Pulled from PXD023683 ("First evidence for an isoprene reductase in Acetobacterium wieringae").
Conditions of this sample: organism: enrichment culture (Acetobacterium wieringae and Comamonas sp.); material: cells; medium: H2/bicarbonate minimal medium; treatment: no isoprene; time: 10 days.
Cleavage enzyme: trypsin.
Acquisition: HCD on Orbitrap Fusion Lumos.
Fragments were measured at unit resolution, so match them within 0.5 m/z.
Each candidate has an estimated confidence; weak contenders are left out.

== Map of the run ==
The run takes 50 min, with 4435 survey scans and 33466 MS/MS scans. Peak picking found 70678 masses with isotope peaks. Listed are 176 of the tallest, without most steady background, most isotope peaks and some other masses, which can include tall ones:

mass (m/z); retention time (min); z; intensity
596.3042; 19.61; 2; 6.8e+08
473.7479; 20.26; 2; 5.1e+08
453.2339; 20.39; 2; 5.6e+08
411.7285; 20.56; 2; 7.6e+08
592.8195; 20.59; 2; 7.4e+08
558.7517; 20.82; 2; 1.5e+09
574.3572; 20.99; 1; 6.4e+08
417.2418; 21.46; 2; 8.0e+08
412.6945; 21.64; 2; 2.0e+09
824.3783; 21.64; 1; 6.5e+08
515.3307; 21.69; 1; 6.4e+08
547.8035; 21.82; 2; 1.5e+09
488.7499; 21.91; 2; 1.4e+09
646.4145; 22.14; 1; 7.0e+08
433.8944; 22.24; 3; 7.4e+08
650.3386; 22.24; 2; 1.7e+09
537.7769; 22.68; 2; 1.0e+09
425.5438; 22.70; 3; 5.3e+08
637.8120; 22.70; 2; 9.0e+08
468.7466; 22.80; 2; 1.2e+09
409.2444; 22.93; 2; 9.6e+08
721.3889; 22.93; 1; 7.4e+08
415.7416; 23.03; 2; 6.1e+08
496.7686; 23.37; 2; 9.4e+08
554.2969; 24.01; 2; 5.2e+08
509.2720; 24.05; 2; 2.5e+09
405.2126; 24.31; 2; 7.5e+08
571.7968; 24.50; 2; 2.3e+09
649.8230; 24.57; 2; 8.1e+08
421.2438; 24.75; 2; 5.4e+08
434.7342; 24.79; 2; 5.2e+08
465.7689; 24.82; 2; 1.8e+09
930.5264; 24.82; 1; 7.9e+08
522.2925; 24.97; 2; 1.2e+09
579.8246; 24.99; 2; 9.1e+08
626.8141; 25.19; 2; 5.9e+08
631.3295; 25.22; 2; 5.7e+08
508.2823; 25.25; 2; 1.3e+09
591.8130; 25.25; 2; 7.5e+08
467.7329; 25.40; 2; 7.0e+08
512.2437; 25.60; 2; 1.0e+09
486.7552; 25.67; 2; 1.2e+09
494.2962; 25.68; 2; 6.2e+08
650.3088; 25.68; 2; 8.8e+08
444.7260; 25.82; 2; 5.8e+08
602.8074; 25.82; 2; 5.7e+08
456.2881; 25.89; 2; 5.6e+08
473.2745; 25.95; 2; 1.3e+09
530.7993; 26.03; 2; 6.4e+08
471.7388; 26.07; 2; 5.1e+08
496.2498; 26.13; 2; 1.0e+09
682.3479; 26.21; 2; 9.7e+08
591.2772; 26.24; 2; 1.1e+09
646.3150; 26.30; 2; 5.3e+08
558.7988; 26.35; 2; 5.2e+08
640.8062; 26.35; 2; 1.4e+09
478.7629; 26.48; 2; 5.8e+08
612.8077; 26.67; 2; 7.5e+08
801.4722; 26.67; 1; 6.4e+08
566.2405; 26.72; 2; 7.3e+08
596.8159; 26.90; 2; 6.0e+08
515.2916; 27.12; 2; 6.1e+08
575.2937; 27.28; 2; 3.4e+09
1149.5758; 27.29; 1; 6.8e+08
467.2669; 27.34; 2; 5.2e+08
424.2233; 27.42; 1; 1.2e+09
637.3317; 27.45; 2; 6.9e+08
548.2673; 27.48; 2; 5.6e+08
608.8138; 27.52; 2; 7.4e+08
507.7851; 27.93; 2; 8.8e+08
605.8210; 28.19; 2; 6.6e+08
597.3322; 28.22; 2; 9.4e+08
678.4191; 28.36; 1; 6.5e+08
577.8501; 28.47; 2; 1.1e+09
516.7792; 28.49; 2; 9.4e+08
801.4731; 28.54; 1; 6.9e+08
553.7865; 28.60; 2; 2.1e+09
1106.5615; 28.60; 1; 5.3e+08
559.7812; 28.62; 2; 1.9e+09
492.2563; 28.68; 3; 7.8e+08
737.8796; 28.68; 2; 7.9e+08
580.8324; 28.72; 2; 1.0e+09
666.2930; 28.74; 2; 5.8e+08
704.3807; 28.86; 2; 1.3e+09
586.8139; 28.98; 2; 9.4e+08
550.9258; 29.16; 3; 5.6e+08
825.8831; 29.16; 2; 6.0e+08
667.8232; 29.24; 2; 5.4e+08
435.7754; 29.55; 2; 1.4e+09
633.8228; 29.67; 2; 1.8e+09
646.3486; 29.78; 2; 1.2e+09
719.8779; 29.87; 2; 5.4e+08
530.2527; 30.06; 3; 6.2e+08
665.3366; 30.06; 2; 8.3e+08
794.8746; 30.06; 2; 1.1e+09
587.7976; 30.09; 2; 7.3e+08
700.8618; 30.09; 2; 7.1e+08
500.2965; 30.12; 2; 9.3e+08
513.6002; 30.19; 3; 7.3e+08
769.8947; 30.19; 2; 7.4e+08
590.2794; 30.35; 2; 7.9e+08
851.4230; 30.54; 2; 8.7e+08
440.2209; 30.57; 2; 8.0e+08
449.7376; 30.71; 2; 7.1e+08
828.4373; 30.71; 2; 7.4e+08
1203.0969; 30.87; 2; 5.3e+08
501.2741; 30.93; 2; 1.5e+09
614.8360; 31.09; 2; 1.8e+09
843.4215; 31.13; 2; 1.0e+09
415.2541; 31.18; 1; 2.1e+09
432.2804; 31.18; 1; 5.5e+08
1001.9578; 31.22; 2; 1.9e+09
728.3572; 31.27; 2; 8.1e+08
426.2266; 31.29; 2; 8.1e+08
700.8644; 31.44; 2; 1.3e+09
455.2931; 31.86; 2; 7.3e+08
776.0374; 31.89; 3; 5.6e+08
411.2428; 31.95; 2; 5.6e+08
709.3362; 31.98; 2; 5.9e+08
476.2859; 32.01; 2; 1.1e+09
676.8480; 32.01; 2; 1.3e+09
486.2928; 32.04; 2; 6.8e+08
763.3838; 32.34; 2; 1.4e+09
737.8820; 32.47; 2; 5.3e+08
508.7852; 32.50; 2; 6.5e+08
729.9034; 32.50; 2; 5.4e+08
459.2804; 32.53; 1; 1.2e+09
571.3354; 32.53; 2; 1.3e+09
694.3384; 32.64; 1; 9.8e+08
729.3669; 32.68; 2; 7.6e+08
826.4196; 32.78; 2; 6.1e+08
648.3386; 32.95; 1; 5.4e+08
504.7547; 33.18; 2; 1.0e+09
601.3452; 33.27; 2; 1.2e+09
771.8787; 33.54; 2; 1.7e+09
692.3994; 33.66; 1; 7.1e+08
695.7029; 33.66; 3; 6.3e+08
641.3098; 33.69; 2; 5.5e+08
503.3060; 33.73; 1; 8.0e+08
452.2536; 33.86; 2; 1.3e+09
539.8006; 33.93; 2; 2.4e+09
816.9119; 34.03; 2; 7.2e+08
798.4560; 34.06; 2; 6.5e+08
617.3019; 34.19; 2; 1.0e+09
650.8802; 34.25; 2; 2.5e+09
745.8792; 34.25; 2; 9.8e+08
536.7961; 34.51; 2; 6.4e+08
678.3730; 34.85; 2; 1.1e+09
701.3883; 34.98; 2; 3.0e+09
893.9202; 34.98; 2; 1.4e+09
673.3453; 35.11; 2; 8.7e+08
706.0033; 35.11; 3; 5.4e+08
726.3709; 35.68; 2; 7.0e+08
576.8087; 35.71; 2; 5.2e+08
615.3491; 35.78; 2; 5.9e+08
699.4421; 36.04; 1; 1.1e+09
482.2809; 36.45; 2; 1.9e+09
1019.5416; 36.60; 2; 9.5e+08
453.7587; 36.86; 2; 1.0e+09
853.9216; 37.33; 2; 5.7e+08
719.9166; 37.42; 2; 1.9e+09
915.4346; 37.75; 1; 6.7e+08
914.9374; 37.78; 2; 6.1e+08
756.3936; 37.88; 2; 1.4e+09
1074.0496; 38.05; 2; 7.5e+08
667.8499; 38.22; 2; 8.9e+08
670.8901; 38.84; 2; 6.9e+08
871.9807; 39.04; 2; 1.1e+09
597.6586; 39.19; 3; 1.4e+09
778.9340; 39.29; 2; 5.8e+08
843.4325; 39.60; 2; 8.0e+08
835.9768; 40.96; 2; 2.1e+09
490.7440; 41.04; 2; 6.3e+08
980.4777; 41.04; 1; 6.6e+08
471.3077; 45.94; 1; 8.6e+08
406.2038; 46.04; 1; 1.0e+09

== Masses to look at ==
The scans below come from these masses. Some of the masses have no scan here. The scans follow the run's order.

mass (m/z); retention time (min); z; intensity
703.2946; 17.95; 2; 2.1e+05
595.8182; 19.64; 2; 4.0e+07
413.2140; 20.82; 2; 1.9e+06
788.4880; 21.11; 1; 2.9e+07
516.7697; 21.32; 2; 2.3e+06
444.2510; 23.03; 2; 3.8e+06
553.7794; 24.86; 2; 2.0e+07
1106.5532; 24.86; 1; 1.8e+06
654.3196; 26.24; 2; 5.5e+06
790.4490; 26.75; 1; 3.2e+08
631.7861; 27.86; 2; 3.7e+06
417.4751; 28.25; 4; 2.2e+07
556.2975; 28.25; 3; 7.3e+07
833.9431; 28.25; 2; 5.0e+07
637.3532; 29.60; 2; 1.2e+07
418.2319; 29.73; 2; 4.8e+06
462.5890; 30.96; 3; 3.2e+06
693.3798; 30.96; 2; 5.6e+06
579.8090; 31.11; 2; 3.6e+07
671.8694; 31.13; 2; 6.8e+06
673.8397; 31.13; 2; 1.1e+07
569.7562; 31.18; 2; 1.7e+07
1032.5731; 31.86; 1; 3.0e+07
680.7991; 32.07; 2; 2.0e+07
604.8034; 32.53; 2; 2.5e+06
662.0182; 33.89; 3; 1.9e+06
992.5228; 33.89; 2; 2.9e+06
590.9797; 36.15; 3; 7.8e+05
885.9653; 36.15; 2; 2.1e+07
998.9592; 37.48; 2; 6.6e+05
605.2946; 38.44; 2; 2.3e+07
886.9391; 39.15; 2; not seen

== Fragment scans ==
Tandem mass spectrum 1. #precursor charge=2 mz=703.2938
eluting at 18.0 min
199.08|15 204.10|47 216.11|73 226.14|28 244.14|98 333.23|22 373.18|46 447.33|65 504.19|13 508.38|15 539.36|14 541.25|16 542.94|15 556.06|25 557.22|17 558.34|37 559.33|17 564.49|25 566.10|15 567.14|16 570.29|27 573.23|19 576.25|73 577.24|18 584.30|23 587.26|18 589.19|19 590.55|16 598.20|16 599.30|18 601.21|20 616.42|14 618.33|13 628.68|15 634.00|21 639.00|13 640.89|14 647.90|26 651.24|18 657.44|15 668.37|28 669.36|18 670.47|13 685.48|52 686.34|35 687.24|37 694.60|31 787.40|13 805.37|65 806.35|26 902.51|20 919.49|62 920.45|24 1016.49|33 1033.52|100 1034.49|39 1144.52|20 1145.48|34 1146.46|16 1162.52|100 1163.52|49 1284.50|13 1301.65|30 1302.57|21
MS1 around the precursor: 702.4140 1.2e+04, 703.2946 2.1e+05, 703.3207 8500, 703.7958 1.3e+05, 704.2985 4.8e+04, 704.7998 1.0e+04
Peptide matches: {"NEENNTQENEGK": "very strong, 99%"}
Annotation: 1033.52 is y9; 1162.52 is y10; 244.14 is b2; 576.25 is y5; 216.11 is a2; 447.33 is y4; 805.37 is y7; 919.49 is y8; 1163.52 is y10 iso1; 204.10 is y2; 373.18 is b3; 1034.49 is y9 iso1; 1016.49 is y9-NH3; 694.60 is precursor-H2O++; 226.14 is b2-H2O; 806.35 is y7 iso1; 920.45 is y8 iso1; 584.30 is b5-NH3; 333.23 is y3; 601.21 is b5; 1144.52 is y10-H2O; 573.23 is a5; 577.24 is y5 iso1; 787.40 is y7-H2O

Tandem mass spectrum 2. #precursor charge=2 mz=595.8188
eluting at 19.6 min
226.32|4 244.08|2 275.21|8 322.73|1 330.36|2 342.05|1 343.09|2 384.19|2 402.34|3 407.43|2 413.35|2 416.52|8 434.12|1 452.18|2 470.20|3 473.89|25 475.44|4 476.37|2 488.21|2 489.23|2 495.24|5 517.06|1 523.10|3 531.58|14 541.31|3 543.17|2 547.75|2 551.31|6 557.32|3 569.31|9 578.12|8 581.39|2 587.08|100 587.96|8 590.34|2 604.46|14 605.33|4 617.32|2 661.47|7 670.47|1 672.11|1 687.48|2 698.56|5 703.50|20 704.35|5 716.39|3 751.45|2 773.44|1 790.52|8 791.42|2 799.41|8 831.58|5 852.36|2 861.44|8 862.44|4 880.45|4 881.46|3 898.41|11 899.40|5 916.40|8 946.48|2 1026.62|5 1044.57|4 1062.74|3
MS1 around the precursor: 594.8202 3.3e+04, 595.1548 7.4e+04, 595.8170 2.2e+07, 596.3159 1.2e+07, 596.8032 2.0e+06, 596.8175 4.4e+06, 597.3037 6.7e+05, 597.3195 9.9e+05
Peptide matches: {"EDDKVETVKK": "very strong, 99%"}
Annotation: 587.08 is precursor-H2O++; 473.89 is y8++; 703.50 is y6; 604.46 is y5; 531.58 is y9++; 898.41 is b8-H2O; 569.31 is b5-H2O; 275.21 is y2; 799.41 is b7-H2O; 916.40 is b8; 1026.62 is b9-H2O; 831.58 is y7; 704.35 is y6 iso1; 605.33 is y5 iso1; 475.44 is y4; 470.20 is b4-H2O; 716.39 is b6; 488.21 is b4

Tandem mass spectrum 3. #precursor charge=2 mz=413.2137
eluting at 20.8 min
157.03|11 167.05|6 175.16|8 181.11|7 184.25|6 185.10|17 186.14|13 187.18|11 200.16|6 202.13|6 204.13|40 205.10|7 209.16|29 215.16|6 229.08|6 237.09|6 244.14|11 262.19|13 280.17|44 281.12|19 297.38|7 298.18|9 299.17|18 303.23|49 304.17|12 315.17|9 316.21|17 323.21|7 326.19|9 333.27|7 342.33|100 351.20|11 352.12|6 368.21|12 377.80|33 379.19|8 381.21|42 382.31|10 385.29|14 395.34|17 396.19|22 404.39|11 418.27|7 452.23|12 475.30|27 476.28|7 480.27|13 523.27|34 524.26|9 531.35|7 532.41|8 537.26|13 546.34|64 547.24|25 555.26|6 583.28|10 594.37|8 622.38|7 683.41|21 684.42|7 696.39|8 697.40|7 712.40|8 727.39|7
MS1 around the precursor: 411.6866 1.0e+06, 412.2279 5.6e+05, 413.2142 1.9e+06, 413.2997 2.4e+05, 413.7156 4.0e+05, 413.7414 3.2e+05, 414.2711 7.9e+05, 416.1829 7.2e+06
Peptide matches: {"AAHAGDVGK": "very strong, 99%"}
Annotation: 342.33 is y7++; 546.34 is y6; 303.23 is y3; 280.17 is b3; 204.13 is y2; 523.27 is b6; 377.80 is y8++; 475.30 is y5; 547.24 is y6 iso1; 683.41 is y7; 262.19 is b3-H2O; 351.20 is b4; 404.39 is precursor-H2O++; 524.26 is b6 iso1; 594.37 is a7; 684.42 is y7 iso1; 418.27 is y4; 622.38 is b7; 323.21 is a4; 476.28 is y5 iso1

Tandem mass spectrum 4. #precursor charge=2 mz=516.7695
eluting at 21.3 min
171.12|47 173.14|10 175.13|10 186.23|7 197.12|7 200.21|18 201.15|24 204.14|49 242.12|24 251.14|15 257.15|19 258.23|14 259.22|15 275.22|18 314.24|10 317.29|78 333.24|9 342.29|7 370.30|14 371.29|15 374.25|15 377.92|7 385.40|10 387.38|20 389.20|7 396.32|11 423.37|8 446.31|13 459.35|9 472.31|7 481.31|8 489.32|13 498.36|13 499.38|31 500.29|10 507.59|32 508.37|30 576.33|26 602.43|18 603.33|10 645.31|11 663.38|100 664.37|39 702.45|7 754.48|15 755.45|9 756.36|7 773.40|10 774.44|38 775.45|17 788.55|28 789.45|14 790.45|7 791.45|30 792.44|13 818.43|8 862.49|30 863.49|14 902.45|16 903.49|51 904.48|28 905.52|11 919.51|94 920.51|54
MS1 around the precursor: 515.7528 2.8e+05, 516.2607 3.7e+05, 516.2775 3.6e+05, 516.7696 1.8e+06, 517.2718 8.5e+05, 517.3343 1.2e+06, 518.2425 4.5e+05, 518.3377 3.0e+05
Peptide matches: {"LGAQSSDVQK": "very strong, 99%"}
Annotation: 663.38 is y6; 919.51 is y9; 920.51 is y9 iso1; 171.12 is b2; 664.37 is y6 iso1; 774.44 is y7-NH3; 507.59 is precursor-H2O++; 862.49 is y8; 791.45 is y7; 576.33 is y5; 242.12 is b3; 257.15 is y2-H2O; 275.22 is y2; 775.45 is y7-NH3 iso1; 902.45 is y9-NH3; 374.25 is y3; 370.30 is b4; 863.49 is y8 iso1; 489.32 is y4; 792.44 is y7 iso1; 396.32 is y7++; 773.40 is y7-H2O; 342.29 is a4; 472.31 is y4-NH3

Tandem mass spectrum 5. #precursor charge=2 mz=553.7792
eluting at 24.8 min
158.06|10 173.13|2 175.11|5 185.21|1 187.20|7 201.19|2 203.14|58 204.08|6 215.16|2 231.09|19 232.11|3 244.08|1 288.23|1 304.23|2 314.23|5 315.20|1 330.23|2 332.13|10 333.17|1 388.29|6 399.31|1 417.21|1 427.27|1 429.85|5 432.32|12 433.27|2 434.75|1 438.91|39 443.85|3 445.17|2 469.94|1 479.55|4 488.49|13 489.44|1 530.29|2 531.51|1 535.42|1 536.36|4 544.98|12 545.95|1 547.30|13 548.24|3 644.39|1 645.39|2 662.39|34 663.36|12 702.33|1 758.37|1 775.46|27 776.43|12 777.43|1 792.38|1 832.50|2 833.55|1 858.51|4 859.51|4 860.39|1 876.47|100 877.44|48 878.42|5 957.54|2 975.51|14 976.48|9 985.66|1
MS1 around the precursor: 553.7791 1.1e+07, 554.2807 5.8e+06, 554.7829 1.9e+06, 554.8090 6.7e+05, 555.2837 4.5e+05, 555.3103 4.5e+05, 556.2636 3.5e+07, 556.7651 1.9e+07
Peptide matches: {"MVTLDDKER": "very strong, 99%"}
Annotation: 876.47 is y7; 203.14 is a2; 877.44 is y7 iso1; 438.91 is y7++; 662.39 is y5; 775.46 is y6; 231.09 is b2; 975.51 is y8; 488.49 is y8++; 547.30 is y4; 432.32 is y3; 544.98 is precursor-H2O++; 776.43 is y6 iso1; 663.36 is y5 iso1; 332.13 is b3; 158.06 is y1-NH3; 976.48 is y8 iso1; 388.29 is y6++; 314.23 is b3-H2O; 175.11 is y1; 429.85 is y7-H2O++; 858.51 is y7-H2O; 548.24 is y4 iso1; 645.39 is y5-NH3; 433.27 is y3 iso1

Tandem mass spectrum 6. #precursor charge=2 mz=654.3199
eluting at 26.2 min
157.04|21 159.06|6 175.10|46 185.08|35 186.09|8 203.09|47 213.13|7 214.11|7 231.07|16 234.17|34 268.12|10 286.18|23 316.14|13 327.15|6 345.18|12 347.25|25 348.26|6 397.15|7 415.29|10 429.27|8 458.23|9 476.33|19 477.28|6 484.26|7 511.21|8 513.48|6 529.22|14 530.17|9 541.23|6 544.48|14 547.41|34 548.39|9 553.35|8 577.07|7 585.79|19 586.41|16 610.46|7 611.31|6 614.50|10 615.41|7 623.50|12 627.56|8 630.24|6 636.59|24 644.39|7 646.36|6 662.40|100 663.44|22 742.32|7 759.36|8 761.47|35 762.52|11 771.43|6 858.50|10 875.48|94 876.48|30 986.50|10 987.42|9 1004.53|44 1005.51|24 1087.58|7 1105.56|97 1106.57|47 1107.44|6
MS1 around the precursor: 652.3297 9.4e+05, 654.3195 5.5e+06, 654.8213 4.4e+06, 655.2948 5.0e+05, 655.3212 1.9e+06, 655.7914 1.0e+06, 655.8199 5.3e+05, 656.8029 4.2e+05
Peptide matches: {"TTTENVDAELSK": "very strong, 99%"}
Annotation: 662.40 is y6; 1105.56 is y10; 875.48 is y8; 203.09 is b2; 1106.57 is y10 iso1; 175.10 is a2; 1004.53 is y9; 185.08 is b2-H2O; 761.47 is y7; 547.41 is y5; 234.17 is y2; 876.48 is y8 iso1; 347.25 is y3; 1005.51 is y9 iso1; 286.18 is b3-H2O; 663.44 is y6 iso1; 476.33 is y4; 544.48 is y10-H2O++; 529.22 is b5-H2O; 762.52 is y7 iso1; 858.50 is y8-NH3; 415.29 is b4-H2O; 986.50 is y9-H2O; 548.39 is y5 iso1; 458.23 is y4-H2O; 553.35 is y10++; 429.27 is y8-H2O++; 644.39 is y6-H2O; 1087.58 is y10-H2O; 477.28 is y4 iso1; 646.36 is b6

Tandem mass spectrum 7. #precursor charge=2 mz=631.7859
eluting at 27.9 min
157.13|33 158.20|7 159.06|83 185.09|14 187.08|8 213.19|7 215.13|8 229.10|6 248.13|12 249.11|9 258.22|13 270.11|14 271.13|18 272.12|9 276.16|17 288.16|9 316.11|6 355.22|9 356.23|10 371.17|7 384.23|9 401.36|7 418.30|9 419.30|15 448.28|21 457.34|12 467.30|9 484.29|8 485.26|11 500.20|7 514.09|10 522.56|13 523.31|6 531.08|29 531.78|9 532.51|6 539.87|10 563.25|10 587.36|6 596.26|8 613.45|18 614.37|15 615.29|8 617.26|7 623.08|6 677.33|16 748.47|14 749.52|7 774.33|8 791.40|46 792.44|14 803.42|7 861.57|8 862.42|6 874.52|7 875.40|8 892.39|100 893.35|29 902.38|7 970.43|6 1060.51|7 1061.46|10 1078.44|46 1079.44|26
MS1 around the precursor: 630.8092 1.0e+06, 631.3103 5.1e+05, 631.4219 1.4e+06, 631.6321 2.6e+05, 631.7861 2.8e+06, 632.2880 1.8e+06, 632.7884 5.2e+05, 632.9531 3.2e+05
Peptide matches: {"ALWTNNDGDEK": "very strong, 99%"}
Annotation: 892.39 is y8; 159.06 is imm(W); 1078.44 is y9; 791.40 is y7; 157.13 is a2; 893.35 is y8 iso1; 1079.44 is y9 iso1; 448.28 is y4; 276.16 is y2; 677.33 is y6; 185.09 is b2; 792.44 is y7 iso1; 258.22 is y2-H2O; 563.25 is y5; 539.87 is y9++; 1061.46 is y9-NH3; 875.40 is y8-NH3; 596.26 is y10++; 774.33 is y7-NH3; 371.17 is b3; 874.52 is y8-H2O; 1060.51 is y9-H2O; 970.43 is b9-NH3; 587.36 is y10-H2O++

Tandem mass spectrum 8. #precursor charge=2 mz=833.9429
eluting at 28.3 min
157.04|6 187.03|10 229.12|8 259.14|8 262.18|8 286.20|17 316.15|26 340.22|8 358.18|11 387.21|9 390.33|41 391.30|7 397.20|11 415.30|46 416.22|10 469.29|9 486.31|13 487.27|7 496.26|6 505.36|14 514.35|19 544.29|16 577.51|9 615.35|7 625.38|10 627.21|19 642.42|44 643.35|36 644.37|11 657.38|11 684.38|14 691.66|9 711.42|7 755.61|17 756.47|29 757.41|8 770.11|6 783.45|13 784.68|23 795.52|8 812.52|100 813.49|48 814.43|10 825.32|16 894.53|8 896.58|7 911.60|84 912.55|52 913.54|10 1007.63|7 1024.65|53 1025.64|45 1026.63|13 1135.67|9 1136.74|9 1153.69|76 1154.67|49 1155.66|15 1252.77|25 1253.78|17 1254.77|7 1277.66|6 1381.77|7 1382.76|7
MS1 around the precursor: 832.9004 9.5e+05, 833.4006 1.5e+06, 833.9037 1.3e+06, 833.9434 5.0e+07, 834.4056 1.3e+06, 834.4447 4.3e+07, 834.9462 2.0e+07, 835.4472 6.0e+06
Peptide matches: {"VGEEVEIVGIHDSRK": "very strong, 99%"}
Annotation: 812.52 is y7; 911.60 is y8; 1153.69 is y10; 1024.65 is y9; 1154.67 is y10 iso1; 813.49 is y7 iso1; 415.30 is b4; 642.42 is y5; 390.33 is y3; 756.47 is b7; 1252.77 is y11; 784.68 is y14++; 627.21 is y11++; 514.35 is b5; 286.20 is b3; 755.61 is y6; 1253.78 is y11 iso1; 825.32 is precursor-H2O++; 505.36 is y4; 486.31 is a5; 397.20 is b4-H2O; 625.38 is b6-H2O or y5-NH3; 416.22 is b4 iso1; 577.51 is y10++; 1135.67 is y10-H2O; 387.21 is a4; 691.66 is y12++; 757.41 is b7 iso1; 795.52 is y7-NH3; 391.30 is y3 iso1; 1381.77 is y12; 615.35 is a6; 157.04 is b2; 496.26 is b5-H2O; 1277.66 is b12

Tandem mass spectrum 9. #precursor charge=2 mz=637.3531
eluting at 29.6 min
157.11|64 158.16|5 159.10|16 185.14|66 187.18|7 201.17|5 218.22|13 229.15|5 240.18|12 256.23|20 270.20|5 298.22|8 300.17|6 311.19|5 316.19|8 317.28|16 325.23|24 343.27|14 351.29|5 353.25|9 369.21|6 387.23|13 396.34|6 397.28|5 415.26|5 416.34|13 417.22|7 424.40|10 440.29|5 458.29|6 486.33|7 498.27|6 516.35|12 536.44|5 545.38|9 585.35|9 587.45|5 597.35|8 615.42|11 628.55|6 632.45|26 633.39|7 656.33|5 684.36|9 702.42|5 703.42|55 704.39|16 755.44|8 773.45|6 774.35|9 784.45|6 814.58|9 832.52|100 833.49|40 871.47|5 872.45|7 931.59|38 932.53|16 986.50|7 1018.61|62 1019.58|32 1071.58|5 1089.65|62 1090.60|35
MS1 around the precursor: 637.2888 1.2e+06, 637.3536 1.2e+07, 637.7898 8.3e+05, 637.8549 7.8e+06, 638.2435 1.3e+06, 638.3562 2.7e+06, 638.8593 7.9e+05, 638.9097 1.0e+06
Peptide matches: {"ALASVEASEVVAK": "very strong, 99%"}
Annotation: 832.52 is y8; 185.14 is b2; 157.11 is a2; 1018.61 is y10; 1089.65 is y11; 703.42 is y7; 833.49 is y8 iso1; 931.59 is y9; 1090.60 is y11 iso1; 1019.58 is y10 iso1; 632.45 is y6; 325.23 is b4-H2O; 256.23 is b3; 932.53 is y9 iso1; 317.28 is y3; 704.39 is y7 iso1; 343.27 is b4; 218.22 is y2; 416.34 is y4; 615.42 is y6-NH3; 424.40 is b5-H2O; 545.38 is y5; 814.58 is y8-H2O; 633.39 is y6 iso1; 300.17 is y3-NH3; 628.55 is precursor-H2O++; 1071.58 is y11-H2O; 201.17 is y2-NH3

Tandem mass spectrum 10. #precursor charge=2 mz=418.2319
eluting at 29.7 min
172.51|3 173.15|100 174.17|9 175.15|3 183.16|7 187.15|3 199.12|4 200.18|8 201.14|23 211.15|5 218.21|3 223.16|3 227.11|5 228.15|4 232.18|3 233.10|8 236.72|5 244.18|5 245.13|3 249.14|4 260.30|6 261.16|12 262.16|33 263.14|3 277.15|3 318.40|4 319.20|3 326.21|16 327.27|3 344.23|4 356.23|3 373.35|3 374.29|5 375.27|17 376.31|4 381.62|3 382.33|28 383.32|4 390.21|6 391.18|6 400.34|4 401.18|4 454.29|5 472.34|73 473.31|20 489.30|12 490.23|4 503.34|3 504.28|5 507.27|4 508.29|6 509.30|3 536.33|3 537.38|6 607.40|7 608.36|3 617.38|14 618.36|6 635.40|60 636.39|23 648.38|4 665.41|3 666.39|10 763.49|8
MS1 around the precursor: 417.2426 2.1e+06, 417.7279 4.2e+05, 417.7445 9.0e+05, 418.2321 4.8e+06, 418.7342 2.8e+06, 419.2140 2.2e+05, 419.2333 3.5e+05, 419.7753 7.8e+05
Peptide matches: {"SLYPLDK": "strong, 95%"}
Annotation: 173.15 is a2; 472.34 is y4; 635.40 is y5; 262.16 is y2; 201.14 is b2; 636.39 is y5 iso1; 473.31 is y4 iso1; 375.27 is y3; 617.38 is y5-H2O; 183.16 is b2-H2O; 244.18 is y2-H2O; 454.29 is y4-H2O; 376.31 is y3 iso1

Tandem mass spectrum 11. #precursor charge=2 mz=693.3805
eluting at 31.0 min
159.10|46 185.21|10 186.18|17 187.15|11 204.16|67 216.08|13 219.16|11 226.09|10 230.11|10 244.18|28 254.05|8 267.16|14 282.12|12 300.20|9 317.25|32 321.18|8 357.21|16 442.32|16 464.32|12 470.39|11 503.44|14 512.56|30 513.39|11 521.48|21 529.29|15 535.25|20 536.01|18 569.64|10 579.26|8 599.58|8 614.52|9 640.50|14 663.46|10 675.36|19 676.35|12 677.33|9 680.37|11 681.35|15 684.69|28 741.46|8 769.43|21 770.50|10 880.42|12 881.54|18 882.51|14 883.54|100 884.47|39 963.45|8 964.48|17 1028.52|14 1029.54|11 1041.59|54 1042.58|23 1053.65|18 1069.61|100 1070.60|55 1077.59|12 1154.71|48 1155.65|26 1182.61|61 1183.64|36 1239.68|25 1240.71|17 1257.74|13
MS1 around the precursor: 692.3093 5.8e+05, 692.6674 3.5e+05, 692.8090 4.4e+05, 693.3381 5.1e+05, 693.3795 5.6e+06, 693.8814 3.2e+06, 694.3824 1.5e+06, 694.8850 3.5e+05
Peptide matches: {"IRLEQENWIGK": "strong, 90%"}
Annotation: 1069.61 is b8; 883.54 is b7; 204.16 is y2; 1182.61 is b9; 1070.60 is b8 iso1; 159.10 is imm(W); 884.47 is b7 iso1; 1183.64 is b9 iso1; 317.25 is y3; 684.69 is precursor-H2O++; 1239.68 is b10; 769.43 is b6; 1240.71 is b10 iso1; 186.18 is y2-H2O; 640.50 is b5; 503.44 is y4; 770.50 is b6 iso1; 300.20 is y3-NH3; 741.46 is a6

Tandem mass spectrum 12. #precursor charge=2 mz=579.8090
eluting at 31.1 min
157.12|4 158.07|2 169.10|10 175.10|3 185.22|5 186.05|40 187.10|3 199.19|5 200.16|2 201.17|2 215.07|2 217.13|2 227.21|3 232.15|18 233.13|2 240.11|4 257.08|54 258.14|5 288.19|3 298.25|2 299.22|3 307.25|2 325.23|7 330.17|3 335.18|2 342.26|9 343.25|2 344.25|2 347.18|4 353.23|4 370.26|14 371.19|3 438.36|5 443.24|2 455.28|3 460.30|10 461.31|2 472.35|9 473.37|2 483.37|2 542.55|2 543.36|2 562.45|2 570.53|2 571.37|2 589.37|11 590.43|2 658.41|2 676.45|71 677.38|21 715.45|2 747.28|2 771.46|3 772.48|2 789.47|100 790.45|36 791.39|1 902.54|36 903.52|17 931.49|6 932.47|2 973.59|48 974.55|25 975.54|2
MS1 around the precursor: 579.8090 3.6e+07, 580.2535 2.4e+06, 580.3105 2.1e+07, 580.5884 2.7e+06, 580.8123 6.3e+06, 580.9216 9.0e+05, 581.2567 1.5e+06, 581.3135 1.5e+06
Peptide matches: {"GQAIISEIDGR": "very strong, 99%"}
Annotation: 789.47 is y7; 676.45 is y6; 257.08 is b3; 973.59 is y9; 186.05 is b2; 902.54 is y8; 790.45 is y7 iso1; 974.55 is y9 iso1; 677.38 is y6 iso1; 232.15 is y2; 903.52 is y8 iso1; 370.26 is b4; 589.37 is y5; 169.10 is b2-NH3; 460.30 is y4; 342.26 is a4; 347.18 is y3; 157.12 is y1-H2O; 240.11 is b3-NH3; 353.23 is b4-NH3; 371.19 is b4 iso1; 175.10 is y1; 771.46 is y7-H2O; 330.17 is y3-NH3; 443.24 is y4-NH3; 590.43 is y5 iso1; 461.31 is y4 iso1; 483.37 is b5

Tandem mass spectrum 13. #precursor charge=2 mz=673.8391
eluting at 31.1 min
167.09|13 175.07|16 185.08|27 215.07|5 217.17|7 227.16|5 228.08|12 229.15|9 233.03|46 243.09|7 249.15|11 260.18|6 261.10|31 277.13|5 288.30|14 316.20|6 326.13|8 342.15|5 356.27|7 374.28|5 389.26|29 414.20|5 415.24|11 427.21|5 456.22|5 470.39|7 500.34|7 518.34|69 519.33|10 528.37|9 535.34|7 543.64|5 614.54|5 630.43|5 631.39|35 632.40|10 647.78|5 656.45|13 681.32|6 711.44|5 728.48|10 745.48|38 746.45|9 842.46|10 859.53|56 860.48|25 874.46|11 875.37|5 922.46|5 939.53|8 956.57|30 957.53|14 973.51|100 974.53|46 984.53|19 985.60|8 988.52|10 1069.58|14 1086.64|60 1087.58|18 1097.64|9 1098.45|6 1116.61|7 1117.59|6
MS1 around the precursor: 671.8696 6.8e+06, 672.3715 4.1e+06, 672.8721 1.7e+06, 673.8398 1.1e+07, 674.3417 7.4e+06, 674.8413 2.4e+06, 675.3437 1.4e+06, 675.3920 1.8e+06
Peptide matches: {"EMLNNNIETLR": "very strong, 99%"}
Annotation: 973.51 is y8; 518.34 is y4; 1086.64 is y9; 859.53 is y7; 974.53 is y8 iso1; 233.03 is a2; 745.48 is y6; 631.39 is y5; 261.10 is b2; 389.26 is y3; 860.48 is y7 iso1; 1087.58 is y9 iso1; 175.07 is y1; 1069.58 is y9-NH3; 288.30 is y2; 842.46 is y7-NH3; 632.40 is y5 iso1; 519.33 is y4 iso1; 728.48 is y6-NH3; 746.45 is y6 iso1; 356.27 is b3-H2O; 243.09 is b2-H2O; 500.34 is y4-H2O; 316.20 is y5++; 374.28 is b3

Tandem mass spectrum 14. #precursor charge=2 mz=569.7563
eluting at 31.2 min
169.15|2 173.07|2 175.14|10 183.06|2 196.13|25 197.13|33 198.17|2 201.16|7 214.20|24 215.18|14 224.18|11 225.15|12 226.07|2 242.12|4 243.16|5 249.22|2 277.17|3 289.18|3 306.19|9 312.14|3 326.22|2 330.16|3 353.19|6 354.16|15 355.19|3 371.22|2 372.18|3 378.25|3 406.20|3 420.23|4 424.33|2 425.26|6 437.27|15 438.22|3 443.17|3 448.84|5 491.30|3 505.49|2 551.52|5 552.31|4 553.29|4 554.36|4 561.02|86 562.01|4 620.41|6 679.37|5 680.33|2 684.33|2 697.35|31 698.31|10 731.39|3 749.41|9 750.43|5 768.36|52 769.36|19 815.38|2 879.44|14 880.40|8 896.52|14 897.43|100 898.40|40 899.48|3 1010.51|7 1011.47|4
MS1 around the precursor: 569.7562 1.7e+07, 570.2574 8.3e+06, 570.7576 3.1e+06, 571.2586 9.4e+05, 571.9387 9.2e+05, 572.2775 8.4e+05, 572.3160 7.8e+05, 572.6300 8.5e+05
Peptide matches: {"QIEAEMMMR": "very strong, 99%"}
Annotation: 897.43 is y7; 561.02 is precursor-H2O++; 768.36 is y6; 898.40 is y7 iso1; 697.35 is y5; 214.20 is a2; 769.36 is y6 iso1; 354.16 is b3-NH3; 437.27 is y3; 879.44 is y7-H2O; 225.15 is b2-NH3; 224.18 is b2-H2O; 698.31 is y5 iso1; 175.14 is y1; 306.19 is y2; 1010.51 is y8; 353.19 is b3-H2O; 425.26 is b4-NH3; 679.37 is y5-H2O; 242.12 is b2; 420.23 is y3-NH3; 1011.47 is y8 iso1; 289.18 is y2-NH3; 438.22 is y3 iso1; 355.19 is b3-NH3 iso1; 815.38 is b7-H2O; 424.33 is b4-H2O; 684.33 is b6-H2O; 371.22 is b3

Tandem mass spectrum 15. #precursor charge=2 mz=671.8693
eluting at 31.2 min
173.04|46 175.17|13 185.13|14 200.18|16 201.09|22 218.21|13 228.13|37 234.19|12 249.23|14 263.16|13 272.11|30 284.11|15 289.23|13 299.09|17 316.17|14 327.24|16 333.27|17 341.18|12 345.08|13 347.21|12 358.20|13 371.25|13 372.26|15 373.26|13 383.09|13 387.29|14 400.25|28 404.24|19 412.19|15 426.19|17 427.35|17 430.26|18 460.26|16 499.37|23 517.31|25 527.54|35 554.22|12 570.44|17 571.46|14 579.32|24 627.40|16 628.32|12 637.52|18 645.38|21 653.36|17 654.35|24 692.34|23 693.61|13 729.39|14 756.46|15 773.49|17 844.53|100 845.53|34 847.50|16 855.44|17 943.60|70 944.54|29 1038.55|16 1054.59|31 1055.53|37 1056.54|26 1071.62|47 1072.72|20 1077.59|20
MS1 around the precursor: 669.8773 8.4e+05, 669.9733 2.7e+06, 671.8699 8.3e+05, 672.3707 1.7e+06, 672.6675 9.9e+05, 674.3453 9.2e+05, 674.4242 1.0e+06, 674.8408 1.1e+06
Peptide matches: {"TAVQVAQQIADAK": "very strong, 99%"}
Annotation: 844.53 is y8; 943.60 is y9; 1071.62 is y10; 173.04 is b2; 527.54 is y10-H2O++; 845.53 is y8 iso1; 1054.59 is y10-NH3; 272.11 is b3; 944.54 is y9 iso1; 400.25 is b4; 517.31 is y5; 499.37 is b5; 645.38 is y6; 1072.72 is y10 iso1; 404.24 is y4; 773.49 is y7; 570.44 is b6; 333.27 is y3; 627.40 is y6-H2O; 200.18 is y2-H2O; 756.46 is y7-NH3; 372.26 is a4; 316.17 is y3-NH3; 387.29 is y7++ or y4-NH3; 218.21 is y2

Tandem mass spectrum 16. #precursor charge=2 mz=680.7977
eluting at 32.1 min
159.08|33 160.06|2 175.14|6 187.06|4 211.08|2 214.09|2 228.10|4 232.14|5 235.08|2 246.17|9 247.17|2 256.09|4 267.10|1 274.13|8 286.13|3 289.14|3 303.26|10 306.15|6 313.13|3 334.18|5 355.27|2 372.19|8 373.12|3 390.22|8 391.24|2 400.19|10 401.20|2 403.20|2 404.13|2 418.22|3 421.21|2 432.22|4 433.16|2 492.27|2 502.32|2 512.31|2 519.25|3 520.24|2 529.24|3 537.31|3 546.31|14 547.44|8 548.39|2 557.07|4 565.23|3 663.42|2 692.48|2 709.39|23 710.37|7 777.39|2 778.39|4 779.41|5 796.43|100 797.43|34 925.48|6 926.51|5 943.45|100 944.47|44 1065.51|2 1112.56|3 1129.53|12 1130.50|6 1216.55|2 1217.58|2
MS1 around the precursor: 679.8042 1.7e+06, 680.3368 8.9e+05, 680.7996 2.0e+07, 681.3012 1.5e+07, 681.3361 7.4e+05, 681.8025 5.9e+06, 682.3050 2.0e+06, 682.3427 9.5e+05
Peptide matches: {"SGSWFSYNEQR": "very strong, 99%"}
Annotation: 943.45 is y7; 796.43 is y6; 944.47 is y7 iso1; 797.43 is y6 iso1; 159.08 is imm(W); 709.39 is y5; 546.31 is y4; 1129.53 is y8; 303.26 is y2; 400.19 is b4-H2O; 390.22 is a4; 710.37 is y5 iso1; 925.48 is y7-H2O; 1130.50 is y8 iso1; 175.14 is y1; 232.14 is b3; 779.41 is y6-NH3; 432.22 is y3; 778.39 is y6-H2O; 537.31 is a5; 418.22 is b4; 529.24 is y4-NH3; 286.13 is y2-NH3; 1112.56 is y8-NH3; 1216.55 is y9; 214.09 is b3-H2O; 1217.58 is y9 iso1; 433.16 is y3 iso1

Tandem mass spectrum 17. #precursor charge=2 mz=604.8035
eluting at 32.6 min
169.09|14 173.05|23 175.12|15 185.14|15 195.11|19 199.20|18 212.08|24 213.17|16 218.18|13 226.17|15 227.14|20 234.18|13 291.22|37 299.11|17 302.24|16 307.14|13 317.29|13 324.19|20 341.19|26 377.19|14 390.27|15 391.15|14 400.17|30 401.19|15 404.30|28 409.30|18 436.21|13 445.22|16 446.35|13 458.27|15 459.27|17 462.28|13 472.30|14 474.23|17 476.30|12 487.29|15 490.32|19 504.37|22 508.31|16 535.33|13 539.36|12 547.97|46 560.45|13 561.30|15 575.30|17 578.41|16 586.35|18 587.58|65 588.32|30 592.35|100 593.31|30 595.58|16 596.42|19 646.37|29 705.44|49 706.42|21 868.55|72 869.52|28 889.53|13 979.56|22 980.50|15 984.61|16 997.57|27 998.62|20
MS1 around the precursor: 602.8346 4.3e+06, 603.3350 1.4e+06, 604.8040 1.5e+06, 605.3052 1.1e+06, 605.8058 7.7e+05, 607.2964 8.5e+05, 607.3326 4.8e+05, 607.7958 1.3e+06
Peptide matches: {"NPEYLGMIGSK": "very strong, 99%"}
Annotation: 592.35 is y6; 868.55 is y8; 705.44 is y7; 547.97 is y10++; 291.22 is y3; 593.31 is y6 iso1; 869.52 is y8 iso1; 404.30 is y4; 997.57 is y9; 341.19 is b3; 212.08 is b2; 979.56 is y9-H2O; 504.37 is b4; 706.42 is y7 iso1; 998.62 is y9 iso1; 324.19 is b3-NH3; 195.11 is b2-NH3; 575.30 is y6-NH3; 487.29 is b4-NH3; 234.18 is y2; 535.33 is y5; 476.30 is a4

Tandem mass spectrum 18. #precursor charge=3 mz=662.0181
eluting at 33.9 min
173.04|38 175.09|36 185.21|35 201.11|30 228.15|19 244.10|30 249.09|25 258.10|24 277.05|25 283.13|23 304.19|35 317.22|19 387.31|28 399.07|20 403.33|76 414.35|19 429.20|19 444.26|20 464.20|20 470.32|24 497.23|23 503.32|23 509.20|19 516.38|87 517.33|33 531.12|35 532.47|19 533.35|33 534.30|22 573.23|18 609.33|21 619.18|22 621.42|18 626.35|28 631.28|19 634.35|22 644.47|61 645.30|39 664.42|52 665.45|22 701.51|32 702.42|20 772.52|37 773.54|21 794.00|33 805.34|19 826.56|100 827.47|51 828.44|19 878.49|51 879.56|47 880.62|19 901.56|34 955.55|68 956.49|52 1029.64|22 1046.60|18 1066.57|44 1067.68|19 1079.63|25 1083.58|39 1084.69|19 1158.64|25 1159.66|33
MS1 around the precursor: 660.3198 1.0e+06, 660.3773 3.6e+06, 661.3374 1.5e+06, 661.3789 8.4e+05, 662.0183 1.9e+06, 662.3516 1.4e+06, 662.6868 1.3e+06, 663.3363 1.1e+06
Peptide matches: {"KVTTTIGAEQEYFLVER": "very strong, 99%"}
Annotation: 826.56 is y6; 516.38 is y4; 403.33 is y3; 955.55 is y7; 644.47 is b6; 956.49 is y7 iso1; 827.47 is y6 iso1; 1083.58 is y8; 772.52 is b8; 175.09 is y1; 304.19 is y2; 901.56 is b9; 517.33 is y4 iso1; 701.51 is b7; 626.35 is b6-H2O; 1158.64 is b11; 1029.64 is b10; 773.54 is b8 iso1; 228.15 is b2; 1084.69 is y8 iso1

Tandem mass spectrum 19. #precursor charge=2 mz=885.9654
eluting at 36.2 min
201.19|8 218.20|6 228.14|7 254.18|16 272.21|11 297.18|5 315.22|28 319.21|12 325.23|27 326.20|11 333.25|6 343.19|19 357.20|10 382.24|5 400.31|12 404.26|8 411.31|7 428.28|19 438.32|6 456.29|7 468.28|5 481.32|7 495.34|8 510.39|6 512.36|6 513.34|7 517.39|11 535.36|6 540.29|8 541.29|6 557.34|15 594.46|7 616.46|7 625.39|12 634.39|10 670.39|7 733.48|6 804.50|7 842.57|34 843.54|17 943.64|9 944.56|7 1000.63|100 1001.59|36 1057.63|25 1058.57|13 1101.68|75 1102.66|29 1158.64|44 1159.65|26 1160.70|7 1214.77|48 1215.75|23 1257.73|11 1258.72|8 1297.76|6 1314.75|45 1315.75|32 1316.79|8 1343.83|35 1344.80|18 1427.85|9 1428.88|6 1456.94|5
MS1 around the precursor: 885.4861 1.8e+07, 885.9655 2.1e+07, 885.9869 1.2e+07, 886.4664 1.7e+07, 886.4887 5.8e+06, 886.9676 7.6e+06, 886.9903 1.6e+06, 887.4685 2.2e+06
Peptide matches: {"AENLEITPVAVVTDSGR": "very strong, 99%"}
Annotation: 1000.63 is y10; 1101.68 is y11; 1214.77 is y12; 1001.59 is y10 iso1; 1343.83 is y13; 1102.66 is y11 iso1; 315.22 is b3; 1215.75 is y12 iso1; 428.28 is b4; 1344.80 is y13 iso1; 557.34 is b5; 319.21 is y3; 400.31 is a4; 517.39 is y5-H2O; 634.39 is y6; 540.29 is b5-NH3; 201.19 is b2; 411.31 is b4-NH3; 804.50 is y8; 616.46 is y6-H2O; 670.39 is b6; 535.36 is y5; 733.48 is y7; 297.18 is b3-H2O; 1456.94 is y14

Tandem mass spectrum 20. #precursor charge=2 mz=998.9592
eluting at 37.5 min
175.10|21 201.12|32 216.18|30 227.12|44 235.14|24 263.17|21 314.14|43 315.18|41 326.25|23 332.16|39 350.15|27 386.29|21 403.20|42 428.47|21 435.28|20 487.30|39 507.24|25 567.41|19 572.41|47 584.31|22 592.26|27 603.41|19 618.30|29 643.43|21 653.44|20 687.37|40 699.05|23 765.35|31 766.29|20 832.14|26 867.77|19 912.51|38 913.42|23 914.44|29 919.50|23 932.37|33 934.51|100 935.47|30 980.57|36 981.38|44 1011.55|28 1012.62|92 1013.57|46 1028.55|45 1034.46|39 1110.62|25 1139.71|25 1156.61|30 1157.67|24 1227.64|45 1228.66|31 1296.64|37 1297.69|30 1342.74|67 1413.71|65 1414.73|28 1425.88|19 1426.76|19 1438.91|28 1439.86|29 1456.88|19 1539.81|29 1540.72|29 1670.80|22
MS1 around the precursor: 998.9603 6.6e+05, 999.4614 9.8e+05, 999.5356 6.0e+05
Peptide matches: {"DFSAYADAQNQVDHLFR": "very strong, 99%"}
Annotation: 1342.74 is y11; 1413.71 is y12; 572.41 is y4; 1028.55 is y8; 1227.64 is y10; 403.20 is b4-H2O; 687.37 is y5; 332.16 is b3-H2O; 1228.66 is y10 iso1; 1156.61 is y9; 914.44 is y7; 1414.73 is y12 iso1; 1011.55 is y8-NH3; 350.15 is b3; 235.14 is a2; 1157.67 is y9 iso1; 584.31 is b5; 175.10 is y1; 263.17 is b2; 435.28 is y3

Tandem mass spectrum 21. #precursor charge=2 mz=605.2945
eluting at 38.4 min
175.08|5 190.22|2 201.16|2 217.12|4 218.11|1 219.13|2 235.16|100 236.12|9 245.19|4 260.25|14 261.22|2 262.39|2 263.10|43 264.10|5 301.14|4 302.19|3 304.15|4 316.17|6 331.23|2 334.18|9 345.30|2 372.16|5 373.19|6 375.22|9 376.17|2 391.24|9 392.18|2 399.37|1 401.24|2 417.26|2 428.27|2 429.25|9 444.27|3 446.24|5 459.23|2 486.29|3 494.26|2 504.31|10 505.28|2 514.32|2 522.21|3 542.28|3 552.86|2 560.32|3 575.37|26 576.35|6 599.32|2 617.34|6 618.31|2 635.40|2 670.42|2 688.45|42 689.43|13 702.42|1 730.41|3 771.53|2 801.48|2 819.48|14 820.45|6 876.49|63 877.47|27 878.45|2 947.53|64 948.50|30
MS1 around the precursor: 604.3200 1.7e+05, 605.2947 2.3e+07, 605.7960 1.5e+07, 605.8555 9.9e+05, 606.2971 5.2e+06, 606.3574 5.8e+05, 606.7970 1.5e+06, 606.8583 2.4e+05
Peptide matches: {"DFAGMLAEDIK": "very strong, 99%"}
Annotation: 235.16 is a2; 947.53 is y9; 876.49 is y8; 263.10 is b2; 688.45 is y6; 948.50 is y9 iso1; 877.47 is y8 iso1; 575.37 is y5; 819.48 is y7; 260.25 is y2; 689.43 is y6 iso1; 504.31 is y4; 375.22 is y3; 334.18 is b3; 391.24 is b4; 373.19 is b4-H2O; 316.17 is b3-H2O; 617.34 is b6-H2O; 576.35 is y5 iso1; 820.45 is y7 iso1; 245.19 is b2-H2O; 522.21 is b5; 486.29 is y4-H2O; 505.28 is y4 iso1; 670.42 is y6-H2O; 801.48 is y7-H2O; 618.31 is b6-H2O iso1; 376.17 is y3 iso1; 392.18 is b4 iso1

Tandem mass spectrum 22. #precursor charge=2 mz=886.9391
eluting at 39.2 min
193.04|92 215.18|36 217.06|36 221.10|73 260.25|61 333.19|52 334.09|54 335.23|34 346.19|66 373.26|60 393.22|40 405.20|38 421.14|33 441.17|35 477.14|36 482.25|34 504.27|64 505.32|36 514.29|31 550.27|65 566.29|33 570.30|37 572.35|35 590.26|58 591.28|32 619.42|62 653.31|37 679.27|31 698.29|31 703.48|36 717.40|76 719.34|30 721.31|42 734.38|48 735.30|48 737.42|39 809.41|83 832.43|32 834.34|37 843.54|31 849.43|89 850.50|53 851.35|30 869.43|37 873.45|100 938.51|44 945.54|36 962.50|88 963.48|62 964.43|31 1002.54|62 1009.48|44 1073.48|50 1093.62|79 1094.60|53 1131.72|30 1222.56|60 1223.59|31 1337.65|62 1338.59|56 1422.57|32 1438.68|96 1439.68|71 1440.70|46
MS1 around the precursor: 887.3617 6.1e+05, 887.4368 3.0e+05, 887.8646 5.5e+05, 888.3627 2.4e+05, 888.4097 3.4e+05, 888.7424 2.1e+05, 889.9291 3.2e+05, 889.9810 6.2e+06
Peptide matches: none found

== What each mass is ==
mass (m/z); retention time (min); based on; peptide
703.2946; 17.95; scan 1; NEENNTQENEGK
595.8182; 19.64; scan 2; EDDKVETVKK
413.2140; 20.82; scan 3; AAHAGDVGK
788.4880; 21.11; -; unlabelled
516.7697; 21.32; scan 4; LGAQSSDVQK
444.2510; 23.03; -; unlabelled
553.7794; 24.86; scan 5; MVTLDDKER
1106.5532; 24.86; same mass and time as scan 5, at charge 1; MVTLDDKER
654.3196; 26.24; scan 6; TTTENVDAELSK
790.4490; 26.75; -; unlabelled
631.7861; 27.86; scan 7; ALWTNNDGDEK
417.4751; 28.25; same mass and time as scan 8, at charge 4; VGEEVEIVGIHDSRK
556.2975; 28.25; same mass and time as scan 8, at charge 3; VGEEVEIVGIHDSRK
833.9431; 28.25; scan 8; VGEEVEIVGIHDSRK
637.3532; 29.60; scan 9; ALASVEASEVVAK
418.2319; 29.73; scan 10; SLYPLDK
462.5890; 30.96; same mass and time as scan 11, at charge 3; IRLEQENWIGK
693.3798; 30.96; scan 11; IRLEQENWIGK
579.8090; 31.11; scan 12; GQAIISEIDGR
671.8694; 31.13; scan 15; TAVQVAQQIADAK
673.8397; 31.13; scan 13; EMLNNNIETLR
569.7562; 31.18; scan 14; QIEAEMMMR
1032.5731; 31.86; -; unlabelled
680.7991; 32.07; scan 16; SGSWFSYNEQR
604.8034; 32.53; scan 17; NPEYLGMIGSK
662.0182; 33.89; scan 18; KVTTTIGAEQEYFLVER
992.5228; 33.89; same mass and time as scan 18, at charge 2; KVTTTIGAEQEYFLVER
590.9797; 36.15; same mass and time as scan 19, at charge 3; AENLEITPVAVVTDSGR
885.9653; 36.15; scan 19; AENLEITPVAVVTDSGR
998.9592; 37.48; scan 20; DFSAYADAQNQVDHLFR
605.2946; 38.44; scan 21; DFAGMLAEDIK
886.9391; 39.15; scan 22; unlabelled